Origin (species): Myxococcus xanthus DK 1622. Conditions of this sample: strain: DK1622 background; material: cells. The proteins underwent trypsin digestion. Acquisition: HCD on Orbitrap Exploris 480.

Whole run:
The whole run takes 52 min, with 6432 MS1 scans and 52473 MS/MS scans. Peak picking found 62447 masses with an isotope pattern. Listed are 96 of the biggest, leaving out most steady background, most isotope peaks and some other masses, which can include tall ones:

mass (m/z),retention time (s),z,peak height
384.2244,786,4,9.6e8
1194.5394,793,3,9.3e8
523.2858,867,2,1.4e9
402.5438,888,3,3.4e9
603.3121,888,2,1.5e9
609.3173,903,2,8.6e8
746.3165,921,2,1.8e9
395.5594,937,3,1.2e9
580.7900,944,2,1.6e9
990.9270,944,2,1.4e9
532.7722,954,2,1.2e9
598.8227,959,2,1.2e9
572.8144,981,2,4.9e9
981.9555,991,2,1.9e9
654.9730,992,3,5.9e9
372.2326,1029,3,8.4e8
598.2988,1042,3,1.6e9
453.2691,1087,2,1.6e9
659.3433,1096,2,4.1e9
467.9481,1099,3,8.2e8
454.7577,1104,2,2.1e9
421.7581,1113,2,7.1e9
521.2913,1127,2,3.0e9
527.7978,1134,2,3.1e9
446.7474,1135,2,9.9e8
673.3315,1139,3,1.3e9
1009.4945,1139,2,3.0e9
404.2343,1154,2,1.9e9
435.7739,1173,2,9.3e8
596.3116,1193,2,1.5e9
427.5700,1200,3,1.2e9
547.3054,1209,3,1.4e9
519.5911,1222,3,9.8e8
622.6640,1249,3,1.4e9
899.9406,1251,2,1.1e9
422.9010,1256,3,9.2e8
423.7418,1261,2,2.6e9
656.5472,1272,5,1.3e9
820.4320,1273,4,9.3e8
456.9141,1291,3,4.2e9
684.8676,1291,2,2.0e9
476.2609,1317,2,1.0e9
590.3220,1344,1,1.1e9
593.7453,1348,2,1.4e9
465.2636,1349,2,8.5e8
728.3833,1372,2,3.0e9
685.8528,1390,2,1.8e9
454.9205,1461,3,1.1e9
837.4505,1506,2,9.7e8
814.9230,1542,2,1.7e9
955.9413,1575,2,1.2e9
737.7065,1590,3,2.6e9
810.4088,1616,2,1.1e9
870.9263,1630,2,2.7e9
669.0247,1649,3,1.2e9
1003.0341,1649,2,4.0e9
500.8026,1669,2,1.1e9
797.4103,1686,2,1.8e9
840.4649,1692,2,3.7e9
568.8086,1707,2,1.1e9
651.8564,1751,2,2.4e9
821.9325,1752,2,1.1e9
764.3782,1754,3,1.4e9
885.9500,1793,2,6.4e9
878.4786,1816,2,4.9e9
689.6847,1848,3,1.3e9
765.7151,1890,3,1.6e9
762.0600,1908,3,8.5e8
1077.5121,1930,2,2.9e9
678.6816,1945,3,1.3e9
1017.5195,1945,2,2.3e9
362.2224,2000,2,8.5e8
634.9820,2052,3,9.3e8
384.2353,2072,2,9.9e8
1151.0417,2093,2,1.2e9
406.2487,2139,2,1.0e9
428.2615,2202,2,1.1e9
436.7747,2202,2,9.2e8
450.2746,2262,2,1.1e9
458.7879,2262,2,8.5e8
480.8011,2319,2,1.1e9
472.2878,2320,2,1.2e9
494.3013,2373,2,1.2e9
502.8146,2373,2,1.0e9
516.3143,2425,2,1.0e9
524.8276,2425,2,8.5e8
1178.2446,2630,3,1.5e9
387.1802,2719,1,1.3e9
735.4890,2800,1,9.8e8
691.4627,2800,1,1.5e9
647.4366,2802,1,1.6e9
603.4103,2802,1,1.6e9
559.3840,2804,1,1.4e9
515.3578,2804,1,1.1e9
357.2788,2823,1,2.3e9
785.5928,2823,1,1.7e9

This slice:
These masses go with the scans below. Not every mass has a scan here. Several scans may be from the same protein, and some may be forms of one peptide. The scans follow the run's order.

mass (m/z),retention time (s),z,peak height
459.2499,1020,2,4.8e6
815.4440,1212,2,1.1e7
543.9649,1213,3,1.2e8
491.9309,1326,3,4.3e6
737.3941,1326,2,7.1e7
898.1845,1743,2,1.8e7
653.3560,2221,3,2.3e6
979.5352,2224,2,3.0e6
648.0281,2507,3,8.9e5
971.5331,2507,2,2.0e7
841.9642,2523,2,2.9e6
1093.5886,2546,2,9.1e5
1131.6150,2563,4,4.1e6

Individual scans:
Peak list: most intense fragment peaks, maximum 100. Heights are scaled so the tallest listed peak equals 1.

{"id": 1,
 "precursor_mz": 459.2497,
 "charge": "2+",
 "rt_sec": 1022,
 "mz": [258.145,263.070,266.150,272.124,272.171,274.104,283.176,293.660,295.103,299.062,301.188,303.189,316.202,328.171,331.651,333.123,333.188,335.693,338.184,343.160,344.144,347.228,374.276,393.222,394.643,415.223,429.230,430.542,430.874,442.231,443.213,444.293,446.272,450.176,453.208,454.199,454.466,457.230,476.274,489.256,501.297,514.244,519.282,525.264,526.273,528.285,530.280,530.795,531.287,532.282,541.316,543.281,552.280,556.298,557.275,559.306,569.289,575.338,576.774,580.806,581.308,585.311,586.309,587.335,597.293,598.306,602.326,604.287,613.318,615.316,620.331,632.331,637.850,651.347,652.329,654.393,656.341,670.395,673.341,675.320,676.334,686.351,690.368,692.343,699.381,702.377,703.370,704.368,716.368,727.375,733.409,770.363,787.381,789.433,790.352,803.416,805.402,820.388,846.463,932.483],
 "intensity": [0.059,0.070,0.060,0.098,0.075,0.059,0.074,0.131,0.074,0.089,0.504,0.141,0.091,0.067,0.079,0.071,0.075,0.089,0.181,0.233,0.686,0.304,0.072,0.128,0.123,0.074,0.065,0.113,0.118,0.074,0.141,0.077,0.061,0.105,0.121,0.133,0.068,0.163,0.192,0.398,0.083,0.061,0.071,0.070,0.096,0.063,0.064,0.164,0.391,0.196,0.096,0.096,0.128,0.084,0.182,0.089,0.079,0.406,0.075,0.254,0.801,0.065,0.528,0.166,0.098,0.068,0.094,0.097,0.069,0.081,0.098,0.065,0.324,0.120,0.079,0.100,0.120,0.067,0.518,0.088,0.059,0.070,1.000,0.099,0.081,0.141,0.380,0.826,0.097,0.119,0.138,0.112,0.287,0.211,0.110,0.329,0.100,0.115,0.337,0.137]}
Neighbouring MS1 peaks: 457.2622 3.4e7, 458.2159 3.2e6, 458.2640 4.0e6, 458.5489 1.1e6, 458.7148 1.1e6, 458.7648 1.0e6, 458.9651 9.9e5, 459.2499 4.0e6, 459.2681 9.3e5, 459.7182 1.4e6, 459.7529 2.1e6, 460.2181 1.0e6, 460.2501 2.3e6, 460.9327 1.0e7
Peaks accounted for: 347.228: y3 +IKS | 476.274: y4 +E | 575.338: y5 +V | 690.368: y6 +D | 789.433: y7 +V | 846.463: y8 +G | 343.160: b4 | 442.231: b5 +V | 673.341: y6-NH3 | 415.223: y8-NH3++ | 272.124: internal-GVD | 344.144: internal-DVE | 443.213: internal-VDVE | 457.230: internal-DVEI
Potential peptides:
#1 AGVDVEIKS: 0.99
Source protein: Small ribosomal subunit protein uS10 (rpsJ, Q1D775)

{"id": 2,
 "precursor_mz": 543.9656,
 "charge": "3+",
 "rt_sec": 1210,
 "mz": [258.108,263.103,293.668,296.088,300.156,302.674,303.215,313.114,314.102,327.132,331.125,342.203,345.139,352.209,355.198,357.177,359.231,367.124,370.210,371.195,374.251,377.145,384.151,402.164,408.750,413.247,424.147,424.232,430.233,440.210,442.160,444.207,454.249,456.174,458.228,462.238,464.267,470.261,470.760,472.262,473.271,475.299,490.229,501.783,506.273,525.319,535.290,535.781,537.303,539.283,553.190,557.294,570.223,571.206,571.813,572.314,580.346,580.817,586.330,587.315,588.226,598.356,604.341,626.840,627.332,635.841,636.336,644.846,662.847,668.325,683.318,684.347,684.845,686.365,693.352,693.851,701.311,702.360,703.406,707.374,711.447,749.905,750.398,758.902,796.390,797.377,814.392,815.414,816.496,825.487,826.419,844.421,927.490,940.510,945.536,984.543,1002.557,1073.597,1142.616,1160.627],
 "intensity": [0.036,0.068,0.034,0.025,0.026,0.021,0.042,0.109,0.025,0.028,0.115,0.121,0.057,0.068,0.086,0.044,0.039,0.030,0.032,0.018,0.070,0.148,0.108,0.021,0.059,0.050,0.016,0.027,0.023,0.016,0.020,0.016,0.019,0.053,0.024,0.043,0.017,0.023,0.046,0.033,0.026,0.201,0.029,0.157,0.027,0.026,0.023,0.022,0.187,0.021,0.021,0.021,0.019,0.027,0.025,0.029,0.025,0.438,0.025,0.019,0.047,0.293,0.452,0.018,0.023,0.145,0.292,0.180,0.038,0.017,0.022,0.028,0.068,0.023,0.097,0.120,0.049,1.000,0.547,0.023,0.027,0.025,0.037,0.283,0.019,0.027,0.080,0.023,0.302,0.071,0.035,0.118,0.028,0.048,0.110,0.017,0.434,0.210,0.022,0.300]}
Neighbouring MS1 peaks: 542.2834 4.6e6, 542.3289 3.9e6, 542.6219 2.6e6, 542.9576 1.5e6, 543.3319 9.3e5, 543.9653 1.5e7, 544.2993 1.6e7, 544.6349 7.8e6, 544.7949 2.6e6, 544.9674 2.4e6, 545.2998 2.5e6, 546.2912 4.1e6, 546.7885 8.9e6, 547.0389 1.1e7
Peaks accounted for: 303.215: y2 +KR | 374.251: y3 +A | 475.299: y4 +T | 604.341: y5 +E | 302.674: y5++ | 703.406: y6 +V | 352.209: y6++ | 816.496: y7 +I | 408.750: y7++ | 945.536: y8 +E | 473.271: y8++ | 1002.557: y9 +G | 501.783: y9++ | 1073.597: y10 +A | 537.303: y10++ | 1160.627: y11 +S | 580.817: y11++ | 644.846: y12++ +Q | 430.233: y12+++ | 702.360: y13++ +D | 758.902: y14++ +L | 506.273: y14+++ | 342.203: b3 +LLD | 470.261: b4 +Q | 557.294: b5 +S | 814.392: b8 +AGE | 586.330: y5-H2O | 587.315: y5-NH3 | 293.668: y5-H2O++ | 464.267: y8-H2O++ | 984.543: y9-H2O | 1142.616: y11-H2O | 571.813: y11-H2O++ | 635.841: y12-H2O++ | 636.336: y12-NH3++ | 693.352: y13-H2O++ | 693.851: y13-NH3++ | 539.283: b5-H2O | 668.325: b7-NH3 | 796.390: b8-H2O | 258.108: internal-AGE | 300.156: internal-GEI | 313.114: internal-DQS-H2O | 331.125: internal-DQS | 345.139: internal-SAGE | 357.177: internal-LDQ | 371.195: internal-AGEI | 402.164: internal-DQSA | 444.207: internal-LDQS | 572.314: y11-H2O++ 13C
Potential peptides:
#1 LLDQSAGEIVETAKR: 0.99
Source protein: Small ribosomal subunit protein uS10 (rpsJ, Q1D775)

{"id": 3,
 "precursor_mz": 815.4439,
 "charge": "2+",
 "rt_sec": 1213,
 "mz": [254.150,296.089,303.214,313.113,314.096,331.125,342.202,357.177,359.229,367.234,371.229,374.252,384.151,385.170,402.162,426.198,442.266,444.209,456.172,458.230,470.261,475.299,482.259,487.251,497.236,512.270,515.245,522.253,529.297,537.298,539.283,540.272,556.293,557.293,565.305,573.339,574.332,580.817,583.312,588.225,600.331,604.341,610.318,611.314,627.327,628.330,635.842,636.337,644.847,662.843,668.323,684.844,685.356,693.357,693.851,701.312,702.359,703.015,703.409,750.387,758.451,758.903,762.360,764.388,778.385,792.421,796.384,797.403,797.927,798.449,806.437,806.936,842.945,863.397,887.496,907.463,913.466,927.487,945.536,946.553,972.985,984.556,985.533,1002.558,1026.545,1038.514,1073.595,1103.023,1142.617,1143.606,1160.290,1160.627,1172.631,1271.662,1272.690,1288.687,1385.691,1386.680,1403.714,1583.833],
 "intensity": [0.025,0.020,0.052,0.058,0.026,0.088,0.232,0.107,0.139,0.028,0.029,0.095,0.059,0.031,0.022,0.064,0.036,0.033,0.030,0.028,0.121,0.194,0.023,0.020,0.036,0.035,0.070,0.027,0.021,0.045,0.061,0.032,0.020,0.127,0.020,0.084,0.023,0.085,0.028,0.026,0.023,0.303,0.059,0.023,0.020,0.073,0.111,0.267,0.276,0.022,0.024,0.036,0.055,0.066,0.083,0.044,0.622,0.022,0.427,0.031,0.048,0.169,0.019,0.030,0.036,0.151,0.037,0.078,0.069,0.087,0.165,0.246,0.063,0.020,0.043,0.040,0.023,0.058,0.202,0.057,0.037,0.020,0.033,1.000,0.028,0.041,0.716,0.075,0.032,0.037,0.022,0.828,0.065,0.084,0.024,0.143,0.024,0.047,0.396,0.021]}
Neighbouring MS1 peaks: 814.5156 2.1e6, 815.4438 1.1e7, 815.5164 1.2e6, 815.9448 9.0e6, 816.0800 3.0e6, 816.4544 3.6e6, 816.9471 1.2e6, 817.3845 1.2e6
Same neutral mass as scan 2, at another charge and at about the same time. The peaks in common include scan 2's y9, y10, y10++, y11, y11++, y12++, y13++ and y14++.
Peaks accounted for: 303.214: y2 +KR | 374.252: y3 +A | 475.299: y4 +T | 604.341: y5 +E | 703.409: y6 +V | 945.536: y8 +EI | 1002.558: y9 +G | 1073.595: y10 +A | 537.298: y10++ | 1160.627: y11 +S | 580.817: y11++ | 1288.687: y12 +Q | 644.847: y12++ | 1403.714: y13 +D | 702.359: y13++ | 758.903: y14++ +L | 342.202: b3 +LLD | 470.261: b4 +Q | 557.293: b5 +S | 628.330: b6 +A | 685.356: b7 +G | 927.487: b9 +EI | 1026.545: b10 +V | 984.556: y9-H2O | 985.533: y9-NH3 | 1142.617: y11-H2O | 1143.606: y11-NH3 | 1271.662: y12-NH3 | 635.842: y12-H2O++ | 636.337: y12-NH3++ | 1385.691: y13-H2O | 1386.680: y13-NH3 | 693.357: y13-H2O++ | 693.851: y13-NH3++ | 750.387: y14-NH3++ | 539.283: b5-H2O | 540.272: b5-NH3 | 610.318: b6-H2O | 668.323: b7-NH3 | 796.384: b8-H2O | 442.266: a4 | 529.297: a5 | 600.331: a6 | 806.437: parent-H2O++ | 806.936: parent-NH3++ | 313.113: internal-DQS-H2O | 331.125: internal-DQS | 357.177: internal-LDQ | 402.162: internal-DQSA | 444.209: internal-LDQS
Potential peptides:
#1 LLDQSAGEIVETAKR: 0.99
Source protein: Small ribosomal subunit protein uS10 (rpsJ, Q1D775)

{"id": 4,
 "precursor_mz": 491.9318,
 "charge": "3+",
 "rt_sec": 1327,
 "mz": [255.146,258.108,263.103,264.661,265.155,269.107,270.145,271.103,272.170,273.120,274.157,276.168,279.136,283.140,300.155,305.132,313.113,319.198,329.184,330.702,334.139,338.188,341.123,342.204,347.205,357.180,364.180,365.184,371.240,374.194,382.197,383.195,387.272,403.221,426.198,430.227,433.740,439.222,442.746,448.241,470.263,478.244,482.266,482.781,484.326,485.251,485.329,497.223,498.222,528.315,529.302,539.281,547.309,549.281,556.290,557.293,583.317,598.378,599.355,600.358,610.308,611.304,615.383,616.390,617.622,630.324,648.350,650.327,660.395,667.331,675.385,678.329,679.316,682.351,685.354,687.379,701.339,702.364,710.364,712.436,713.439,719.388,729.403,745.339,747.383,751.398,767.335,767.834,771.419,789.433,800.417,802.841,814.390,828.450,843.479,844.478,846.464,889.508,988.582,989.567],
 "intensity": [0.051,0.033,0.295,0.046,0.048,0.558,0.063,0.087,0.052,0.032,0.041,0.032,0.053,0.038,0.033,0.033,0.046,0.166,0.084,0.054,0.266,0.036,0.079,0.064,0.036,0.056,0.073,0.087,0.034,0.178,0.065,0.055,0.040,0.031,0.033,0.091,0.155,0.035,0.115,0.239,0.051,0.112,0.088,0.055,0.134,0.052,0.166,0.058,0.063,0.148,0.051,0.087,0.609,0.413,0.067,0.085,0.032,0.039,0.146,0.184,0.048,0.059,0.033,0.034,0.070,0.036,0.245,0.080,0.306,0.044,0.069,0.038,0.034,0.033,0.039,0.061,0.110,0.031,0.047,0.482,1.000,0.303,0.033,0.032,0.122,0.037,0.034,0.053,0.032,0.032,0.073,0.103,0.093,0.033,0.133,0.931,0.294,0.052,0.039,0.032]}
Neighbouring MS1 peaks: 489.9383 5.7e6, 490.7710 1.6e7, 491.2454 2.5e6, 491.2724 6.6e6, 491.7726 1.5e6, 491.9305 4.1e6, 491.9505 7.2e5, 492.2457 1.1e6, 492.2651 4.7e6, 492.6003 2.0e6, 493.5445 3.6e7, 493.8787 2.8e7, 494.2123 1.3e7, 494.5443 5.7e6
Relative to scan 3, this peptide measures about 156.10 Da lighter. The peaks in common include scan 3's b3, b4, b5 and b7. Moved by the same mass: scan 3's y4 to 319.198 (y3 here), y5 to 448.241 (y4 here), y6 to 547.309 (y5 here), y8 to 789.433 (y7 here), y9 to 846.464 (y8 here).
Peaks accounted for: 319.198: y3 +TAK | 448.241: y4 +E | 547.309: y5 +V | 274.157: y5++ | 660.395: y6 +I | 330.702: y6++ | 789.433: y7 +E | 846.464: y8 +G | 342.204: b3 +LLD | 470.263: b4 +Q | 557.293: b5 +S | 685.354: b7 +AG | 814.390: b8 +E | 430.227: y4-H2O | 529.302: y5-H2O | 265.155: y5-H2O++ | 771.419: y7-H2O | 828.450: y8-H2O | 539.281: b5-H2O | 611.304: b6-NH3 | 258.108: internal-AGE | 300.155: internal-GEI | 357.180: internal-LDQ
Potential peptides:
#1 LLDQSAGEIVETAK: 0.99
Source protein: Small ribosomal subunit protein uS10 (rpsJ, Q1D775)
Probable co-eluting peptide: DFAVAMATR [z=2] - 263.103: b2 | 276.168: y2 | 334.139: b3 | 347.205: y3 | 478.244: y4 | 549.281: y5 | 648.350: y6 | 719.388: y7

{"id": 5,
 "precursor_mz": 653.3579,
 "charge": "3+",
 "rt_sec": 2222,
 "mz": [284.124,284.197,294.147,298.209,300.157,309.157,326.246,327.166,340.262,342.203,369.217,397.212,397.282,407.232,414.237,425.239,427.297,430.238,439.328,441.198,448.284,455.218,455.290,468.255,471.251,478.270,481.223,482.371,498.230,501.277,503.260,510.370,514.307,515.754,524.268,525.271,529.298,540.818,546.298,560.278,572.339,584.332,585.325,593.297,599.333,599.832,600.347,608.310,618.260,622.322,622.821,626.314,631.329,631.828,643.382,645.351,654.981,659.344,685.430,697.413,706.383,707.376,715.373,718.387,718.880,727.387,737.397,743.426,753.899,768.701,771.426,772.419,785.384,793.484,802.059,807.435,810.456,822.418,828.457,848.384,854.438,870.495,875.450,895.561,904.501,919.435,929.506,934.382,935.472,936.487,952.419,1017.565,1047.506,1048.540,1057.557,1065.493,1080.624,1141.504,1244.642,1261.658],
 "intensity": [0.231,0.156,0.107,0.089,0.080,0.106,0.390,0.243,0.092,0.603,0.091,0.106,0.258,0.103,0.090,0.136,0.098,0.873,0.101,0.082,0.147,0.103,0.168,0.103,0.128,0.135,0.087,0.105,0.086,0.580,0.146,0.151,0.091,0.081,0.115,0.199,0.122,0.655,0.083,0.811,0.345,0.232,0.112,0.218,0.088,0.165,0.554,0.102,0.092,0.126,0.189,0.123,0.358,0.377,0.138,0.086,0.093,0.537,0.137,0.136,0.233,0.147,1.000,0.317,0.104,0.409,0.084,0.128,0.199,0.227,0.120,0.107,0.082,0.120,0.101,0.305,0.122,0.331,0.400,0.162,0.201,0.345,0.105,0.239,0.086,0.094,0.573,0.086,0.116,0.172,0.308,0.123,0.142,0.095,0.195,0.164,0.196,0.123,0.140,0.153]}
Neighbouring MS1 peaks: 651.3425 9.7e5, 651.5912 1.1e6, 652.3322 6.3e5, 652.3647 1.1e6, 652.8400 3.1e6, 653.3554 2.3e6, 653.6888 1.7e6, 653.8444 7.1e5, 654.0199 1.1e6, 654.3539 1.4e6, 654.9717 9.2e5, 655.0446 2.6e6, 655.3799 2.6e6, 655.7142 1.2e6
Peaks accounted for: 294.147: y2 +M[+15.9949]K | 407.232: y3 +L | 478.270: y4 +A | 593.297: y5 +D | 706.383: y6 +L | 807.435: y7 +T | 468.255: y8++ +Q | 1261.658: y11 +PTQ | 631.329: y11++ | 342.203: b3 +LLD | 455.290: b4 +I | 697.413: b6 +LE | 529.298: y5-CH4SO | 743.426: y7-CH4SO | 599.333: y11-CH4SO++ | 622.322: y11-H2O++ | 622.821: y11-NH3++ | 631.828: y11++ 13C
Potential peptides:
#1 LLDILEPTQQTLDALM[+15.9949]K: 0.99
Source protein: Small ribosomal subunit protein uS10 (rpsJ, Q1D775)

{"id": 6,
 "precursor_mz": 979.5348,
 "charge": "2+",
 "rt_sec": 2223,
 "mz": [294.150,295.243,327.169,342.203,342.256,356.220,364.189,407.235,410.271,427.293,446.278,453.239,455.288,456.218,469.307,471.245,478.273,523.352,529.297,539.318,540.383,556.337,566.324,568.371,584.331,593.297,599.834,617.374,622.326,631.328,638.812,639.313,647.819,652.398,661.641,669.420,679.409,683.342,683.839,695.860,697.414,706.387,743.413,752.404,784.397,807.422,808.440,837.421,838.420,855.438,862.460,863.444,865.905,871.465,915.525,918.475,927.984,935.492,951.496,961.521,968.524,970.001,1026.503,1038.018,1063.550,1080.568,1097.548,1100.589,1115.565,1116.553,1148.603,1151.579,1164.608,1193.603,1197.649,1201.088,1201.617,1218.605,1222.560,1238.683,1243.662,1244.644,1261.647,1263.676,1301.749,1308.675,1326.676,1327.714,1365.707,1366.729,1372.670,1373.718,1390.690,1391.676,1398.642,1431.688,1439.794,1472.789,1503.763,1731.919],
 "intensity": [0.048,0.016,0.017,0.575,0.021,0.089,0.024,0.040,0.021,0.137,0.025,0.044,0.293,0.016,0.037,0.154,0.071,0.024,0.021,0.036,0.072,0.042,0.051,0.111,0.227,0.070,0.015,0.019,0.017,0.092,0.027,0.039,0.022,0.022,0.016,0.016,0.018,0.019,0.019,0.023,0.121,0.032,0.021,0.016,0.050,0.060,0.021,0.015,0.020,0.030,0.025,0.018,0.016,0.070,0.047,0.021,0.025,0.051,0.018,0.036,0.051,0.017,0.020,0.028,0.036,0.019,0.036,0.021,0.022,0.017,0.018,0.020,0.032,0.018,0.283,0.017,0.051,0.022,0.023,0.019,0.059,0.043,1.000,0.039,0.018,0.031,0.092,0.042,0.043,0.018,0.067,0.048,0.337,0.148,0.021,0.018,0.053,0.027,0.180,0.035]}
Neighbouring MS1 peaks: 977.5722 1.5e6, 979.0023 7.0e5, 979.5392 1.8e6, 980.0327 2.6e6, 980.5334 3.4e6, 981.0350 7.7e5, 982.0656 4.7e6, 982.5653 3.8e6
Same neutral mass as scan 5, in a different charge state and at about the same time. Recurring here: scan 5's y2, y3, y4, y5, y6, y7, y11 and y11++.
Peaks accounted for: 294.150: y2 +M[+15.9949]K | 407.235: y3 +L | 478.273: y4 +A | 593.297: y5 +D | 706.387: y6 +L | 807.422: y7 +T | 935.492: y8 +Q | 1063.550: y9 +Q | 1164.608: y10 +T | 1261.647: y11 +P | 631.328: y11++ | 1390.690: y12 +E | 695.860: y12++ | 1503.763: y13 +L | 752.404: y13++ | 342.203: b3 +LLD | 455.288: b4 +I | 568.371: b5 +L | 697.414: b6 +E | 529.297: y5-CH4SO | 918.475: y8-NH3 | 1197.649: y11-CH4SO | 1244.644: y11-NH3 | 622.326: y11-H2O++ | 1372.670: y12-H2O | 679.409: b6-H2O | 427.293: a4 | 669.420: a6 | 327.169: internal-PTQ | 356.220: internal-ILE | 471.245: internal-DILE
Potential peptides:
#1 LLDILEPTQQTLDALM[+15.9949]K: 0.90
Source protein: Small ribosomal subunit protein uS10 (rpsJ, Q1D775)

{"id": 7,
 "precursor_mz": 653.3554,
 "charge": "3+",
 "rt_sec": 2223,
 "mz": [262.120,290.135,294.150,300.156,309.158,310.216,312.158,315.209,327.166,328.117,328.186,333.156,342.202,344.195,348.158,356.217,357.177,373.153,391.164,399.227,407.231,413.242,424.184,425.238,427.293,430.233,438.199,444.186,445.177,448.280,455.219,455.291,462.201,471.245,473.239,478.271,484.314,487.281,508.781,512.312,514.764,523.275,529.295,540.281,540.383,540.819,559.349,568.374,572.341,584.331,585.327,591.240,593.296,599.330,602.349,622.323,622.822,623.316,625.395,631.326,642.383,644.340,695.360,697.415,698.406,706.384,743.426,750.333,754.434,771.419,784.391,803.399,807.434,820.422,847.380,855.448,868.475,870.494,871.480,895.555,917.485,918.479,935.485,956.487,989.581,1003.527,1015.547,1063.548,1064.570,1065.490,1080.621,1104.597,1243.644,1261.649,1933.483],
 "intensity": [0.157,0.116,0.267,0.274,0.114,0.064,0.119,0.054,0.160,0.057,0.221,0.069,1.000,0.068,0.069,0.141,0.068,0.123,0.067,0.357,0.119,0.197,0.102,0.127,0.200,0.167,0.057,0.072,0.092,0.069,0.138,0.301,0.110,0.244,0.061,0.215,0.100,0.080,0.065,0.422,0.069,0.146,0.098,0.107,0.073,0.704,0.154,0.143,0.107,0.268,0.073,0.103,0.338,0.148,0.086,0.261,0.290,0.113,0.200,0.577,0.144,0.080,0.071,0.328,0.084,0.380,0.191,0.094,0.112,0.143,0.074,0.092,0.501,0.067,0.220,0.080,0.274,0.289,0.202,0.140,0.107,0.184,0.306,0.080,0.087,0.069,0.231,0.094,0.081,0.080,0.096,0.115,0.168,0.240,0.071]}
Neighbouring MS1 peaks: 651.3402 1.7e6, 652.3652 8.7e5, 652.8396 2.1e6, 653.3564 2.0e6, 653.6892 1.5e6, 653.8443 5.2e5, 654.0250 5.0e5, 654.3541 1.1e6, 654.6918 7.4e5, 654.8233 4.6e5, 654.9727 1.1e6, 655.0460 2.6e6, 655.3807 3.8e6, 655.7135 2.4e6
The same precursor as scan 5 and at about the same time. Shared peaks include scan 5's y2, y3, y4, y5, y6, y7, y11 and y11++.
Peaks accounted for: 294.150: y2 +M[+15.9949]K | 407.231: y3 +L | 478.271: y4 +A | 593.296: y5 +D | 706.384: y6 +L | 807.434: y7 +T | 935.485: y8 +Q | 1063.548: y9 +Q | 1261.649: y11 +PT | 631.326: y11++ | 342.202: b3 +LLD | 455.291: b4 +I | 568.374: b5 +L | 697.415: b6 +E | 642.383: y6-CH4SO | 917.485: y8-H2O | 523.275: y9-H2O++ | 1243.644: y11-H2O | 599.330: y11-CH4SO++ | 622.323: y11-H2O++ | 622.822: y11-NH3++ | 427.293: a4 | 300.156: internal-LDA | 309.158: internal-PTQ-H2O | 327.166: internal-PTQ | 356.217: internal-ILE | 413.242: internal-LDAL | 471.245: internal-DILE
Potential peptides:
#1 LLDILEPTQQTLDALM[+15.9949]K: 0.99
Source protein: Small ribosomal subunit protein uS10 (rpsJ, Q1D775)

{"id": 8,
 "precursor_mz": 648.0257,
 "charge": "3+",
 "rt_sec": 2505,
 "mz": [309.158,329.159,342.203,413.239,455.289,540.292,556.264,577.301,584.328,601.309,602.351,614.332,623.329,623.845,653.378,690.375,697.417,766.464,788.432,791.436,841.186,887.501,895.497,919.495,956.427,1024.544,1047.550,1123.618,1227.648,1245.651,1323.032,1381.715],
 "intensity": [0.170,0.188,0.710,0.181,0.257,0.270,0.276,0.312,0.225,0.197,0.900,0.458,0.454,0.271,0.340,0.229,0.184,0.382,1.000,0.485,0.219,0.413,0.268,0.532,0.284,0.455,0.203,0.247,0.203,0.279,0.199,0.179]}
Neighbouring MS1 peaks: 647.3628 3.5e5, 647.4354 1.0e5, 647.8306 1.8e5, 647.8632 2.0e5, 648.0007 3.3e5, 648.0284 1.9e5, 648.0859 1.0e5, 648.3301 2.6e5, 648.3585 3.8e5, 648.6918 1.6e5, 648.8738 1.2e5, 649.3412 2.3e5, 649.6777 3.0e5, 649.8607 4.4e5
Against scan 7, this peptide measures about 15.99 Da lighter. Recurring here: scan 7's b3, b4 and b6. Shifted by that mass: that scan's y5 to 577.301, y7 to 791.436, y8 to 919.495, y9 to 1047.550, y11 to 1245.651.
Peaks accounted for: 577.301: y5 | 690.375: y6 +L | 791.436: y7 +T | 919.495: y8 +Q | 1047.550: y9 +Q | 1245.651: y11 +PT | 623.329: y11++ | 342.203: b3 +LLD | 455.289: b4 +I | 697.417: b6 +LE | 895.497: b8 +PT | 1227.648: y11-H2O | 614.332: y11-H2O++ | 413.239: internal-LDAL
Potential peptides:
#1 LLDILEPTQQTLDALMK: 0.98
Source protein: Small ribosomal subunit protein uS10 (rpsJ, Q1D775)
Probable co-eluting peptide: VAVEEIIAFFR [z=2] - 540.292: y4 | 653.378: y5 | 766.464: y6 | 1024.544: y8 | 1123.618: y9

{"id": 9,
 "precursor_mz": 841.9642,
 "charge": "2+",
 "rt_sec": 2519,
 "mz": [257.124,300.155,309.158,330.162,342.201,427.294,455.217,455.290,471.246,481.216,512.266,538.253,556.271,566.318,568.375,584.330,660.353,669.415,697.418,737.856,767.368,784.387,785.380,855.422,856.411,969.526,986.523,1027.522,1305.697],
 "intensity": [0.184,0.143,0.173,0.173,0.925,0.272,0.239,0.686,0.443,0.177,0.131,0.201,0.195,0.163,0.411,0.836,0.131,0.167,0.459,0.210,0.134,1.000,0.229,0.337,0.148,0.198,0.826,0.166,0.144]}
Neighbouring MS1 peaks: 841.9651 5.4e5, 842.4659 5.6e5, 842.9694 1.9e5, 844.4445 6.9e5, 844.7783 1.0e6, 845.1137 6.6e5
Compared with scan 8, this peptide measures about 259.14 Da lighter. Shared peaks include that scan's b3, b4 and b6. Moved by the same mass: scan 8's y11 to 986.523 (y9 here).
Peaks accounted for: 986.523: y9 | 342.201: b3 +LLD | 455.290: b4 +I | 568.375: b5 +L | 697.418: b6 +E | 300.155: y3-H2O | 427.294: a4 | 471.246: internal-DILE
Potential peptides:
#1 LLDILEPTQQTLDAL: 0.90
Source protein: Small ribosomal subunit protein uS10 (rpsJ, Q1D775)

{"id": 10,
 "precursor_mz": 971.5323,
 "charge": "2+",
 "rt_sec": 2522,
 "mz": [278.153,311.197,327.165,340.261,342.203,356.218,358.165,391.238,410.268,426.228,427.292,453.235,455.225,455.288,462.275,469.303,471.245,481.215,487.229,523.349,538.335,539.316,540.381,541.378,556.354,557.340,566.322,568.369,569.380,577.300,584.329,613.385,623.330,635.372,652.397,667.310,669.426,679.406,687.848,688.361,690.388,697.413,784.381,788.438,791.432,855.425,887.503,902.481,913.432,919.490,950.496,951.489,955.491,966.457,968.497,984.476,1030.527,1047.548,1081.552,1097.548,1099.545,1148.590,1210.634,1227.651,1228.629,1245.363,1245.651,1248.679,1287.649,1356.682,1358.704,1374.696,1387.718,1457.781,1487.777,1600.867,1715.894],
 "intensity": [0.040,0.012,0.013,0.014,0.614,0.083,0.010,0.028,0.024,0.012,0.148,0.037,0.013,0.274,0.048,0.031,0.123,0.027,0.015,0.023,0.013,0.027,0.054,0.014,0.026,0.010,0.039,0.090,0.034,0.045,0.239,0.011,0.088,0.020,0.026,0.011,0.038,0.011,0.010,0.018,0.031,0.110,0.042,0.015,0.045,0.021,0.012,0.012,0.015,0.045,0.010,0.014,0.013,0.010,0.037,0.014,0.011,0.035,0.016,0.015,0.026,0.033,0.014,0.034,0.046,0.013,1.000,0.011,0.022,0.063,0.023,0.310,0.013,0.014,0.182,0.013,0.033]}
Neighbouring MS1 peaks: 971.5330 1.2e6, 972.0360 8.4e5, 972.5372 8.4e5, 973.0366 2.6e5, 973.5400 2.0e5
The same neutral mass as scan 8, at another charge and at about the same time. Shared peaks include that scan's b6, y5, y6, y7, y8, y9, y11 and y11++.
Peaks accounted for: 278.153: y2 +MK | 391.238: y3 +L | 462.275: y4 +A | 577.300: y5 +D | 690.388: y6 +L | 791.432: y7 +T | 919.490: y8 +Q | 1047.548: y9 +Q | 1148.590: y10 +T | 1245.651: y11 +P | 623.330: y11++ | 1374.696: y12 +E | 687.848: y12++ | 1487.777: y13 +L | 1600.867: y14 +I | 1715.894: y15 +D | 342.203: b3 +LLD | 455.288: b4 +I | 568.369: b5 +L | 697.413: b6 +E | 1030.527: y9-NH3 | 1227.651: y11-H2O | 1228.629: y11-NH3 | 1356.682: y12-H2O | 679.406: b6-H2O | 427.292: a4 | 327.165: internal-PTQ | 356.218: internal-ILE | 455.225: internal-PTQQ | 471.245: internal-DILE
Potential peptides:
#1 LLDILEPTQQTLDALMK: 0.99
Source protein: Small ribosomal subunit protein uS10 (rpsJ, Q1D775)

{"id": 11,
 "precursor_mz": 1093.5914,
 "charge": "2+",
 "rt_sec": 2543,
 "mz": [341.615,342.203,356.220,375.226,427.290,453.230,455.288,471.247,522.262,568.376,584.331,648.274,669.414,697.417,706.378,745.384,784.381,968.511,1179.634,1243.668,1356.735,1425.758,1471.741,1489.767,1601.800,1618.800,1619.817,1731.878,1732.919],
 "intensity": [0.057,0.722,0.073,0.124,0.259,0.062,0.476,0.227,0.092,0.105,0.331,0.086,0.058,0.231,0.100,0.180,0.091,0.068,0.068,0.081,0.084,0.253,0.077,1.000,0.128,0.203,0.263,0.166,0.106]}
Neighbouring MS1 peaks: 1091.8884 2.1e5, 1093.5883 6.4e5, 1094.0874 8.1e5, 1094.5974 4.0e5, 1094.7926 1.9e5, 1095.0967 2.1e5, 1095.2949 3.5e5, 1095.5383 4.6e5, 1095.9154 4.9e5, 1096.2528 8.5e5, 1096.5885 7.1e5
Against scan 6, this peptide measures about 228.11 Da heavier. Shared peaks include that scan's b3, b4, b5 and b6. Shifted by that mass, divided by the ion's charge: that scan's y2 to 522.262 (y4 here), y4 to 706.378 (y6 here), y11 to 1489.767 (y13 here), y11++ to 745.384 (y13++ here), y12 to 1618.800 (y14 here).
Peaks accounted for: 375.226: y3 +KLD | 522.262: y4 +M[+15.9949] | 706.378: y6 +AL | 1489.767: y13 | 745.384: y13++ | 1618.800: y14 +E | 1731.878: y15 +L | 342.203: b3 +LLD | 455.288: b4 +I | 568.376: b5 +L | 697.417: b6 +E | 1425.758: y13-CH4SO | 1471.741: y13-H2O | 1601.800: y14-NH3 | 427.290: a4 | 356.220: internal-ILE | 471.247: internal-DILE
Potential peptides:
#1 LLDILEPTQQTLDALM[+15.9949]KLD: 0.90
Source protein: Small ribosomal subunit protein uS10 (rpsJ, Q1D775)

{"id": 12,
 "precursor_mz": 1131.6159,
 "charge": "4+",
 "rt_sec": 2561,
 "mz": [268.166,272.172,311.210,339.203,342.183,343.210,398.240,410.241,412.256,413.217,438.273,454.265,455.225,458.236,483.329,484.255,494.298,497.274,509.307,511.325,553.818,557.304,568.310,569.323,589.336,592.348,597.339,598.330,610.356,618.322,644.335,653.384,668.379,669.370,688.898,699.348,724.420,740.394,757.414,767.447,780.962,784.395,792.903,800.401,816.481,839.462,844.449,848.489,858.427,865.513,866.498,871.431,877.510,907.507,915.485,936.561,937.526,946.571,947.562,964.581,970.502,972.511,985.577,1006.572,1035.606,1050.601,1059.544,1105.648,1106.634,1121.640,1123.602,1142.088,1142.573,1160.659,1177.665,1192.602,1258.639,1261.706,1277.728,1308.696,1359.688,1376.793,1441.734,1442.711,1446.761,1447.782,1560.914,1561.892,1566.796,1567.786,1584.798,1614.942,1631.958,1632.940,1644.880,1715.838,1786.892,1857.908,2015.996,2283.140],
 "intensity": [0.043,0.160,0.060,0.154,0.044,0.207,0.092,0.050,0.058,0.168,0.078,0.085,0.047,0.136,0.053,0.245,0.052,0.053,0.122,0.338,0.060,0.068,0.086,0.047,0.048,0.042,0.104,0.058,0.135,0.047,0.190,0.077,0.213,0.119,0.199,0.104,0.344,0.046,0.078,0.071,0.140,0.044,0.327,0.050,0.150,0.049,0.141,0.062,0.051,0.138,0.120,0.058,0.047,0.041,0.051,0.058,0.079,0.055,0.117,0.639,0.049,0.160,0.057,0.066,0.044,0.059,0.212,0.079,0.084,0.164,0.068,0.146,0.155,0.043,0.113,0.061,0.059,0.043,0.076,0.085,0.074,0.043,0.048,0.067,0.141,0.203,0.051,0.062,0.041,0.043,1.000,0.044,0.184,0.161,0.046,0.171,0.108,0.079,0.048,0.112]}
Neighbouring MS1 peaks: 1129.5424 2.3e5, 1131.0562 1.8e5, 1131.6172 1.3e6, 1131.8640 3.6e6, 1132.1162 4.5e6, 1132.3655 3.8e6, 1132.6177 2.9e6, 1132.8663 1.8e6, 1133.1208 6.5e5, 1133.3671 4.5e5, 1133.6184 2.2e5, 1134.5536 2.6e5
Peaks accounted for: nothing assigned
Potential peptides: no reliable match

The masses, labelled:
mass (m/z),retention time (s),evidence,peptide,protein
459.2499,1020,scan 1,AGVDVEIKS,rpsJ
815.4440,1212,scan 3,LLDQSAGEIVETAKR,rpsJ
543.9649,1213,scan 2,LLDQSAGEIVETAKR,rpsJ
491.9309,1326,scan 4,LLDQSAGEIVETAK,rpsJ
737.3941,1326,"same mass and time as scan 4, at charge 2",LLDQSAGEIVETAK,rpsJ
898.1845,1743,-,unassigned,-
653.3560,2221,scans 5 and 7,LLDILEPTQQTLDALM[+15.9949]K,rpsJ
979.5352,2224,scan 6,LLDILEPTQQTLDALM[+15.9949]K,rpsJ
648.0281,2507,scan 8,LLDILEPTQQTLDALMK,rpsJ
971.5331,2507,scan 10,LLDILEPTQQTLDALMK,rpsJ
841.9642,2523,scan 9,LLDILEPTQQTLDAL,rpsJ
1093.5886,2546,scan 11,LLDILEPTQQTLDALM[+15.9949]KLD,rpsJ
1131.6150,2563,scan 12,unassigned,-

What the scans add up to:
- Scans 1, 2, 3, 4, 5, 6, 7, 8, 9, 10 and 11: 6 peptides of Small ribosomal subunit protein uS10 (rpsJ, Q1D775). These scans cover residues 17-31, 73-91 and 94-102 of its 102 residues.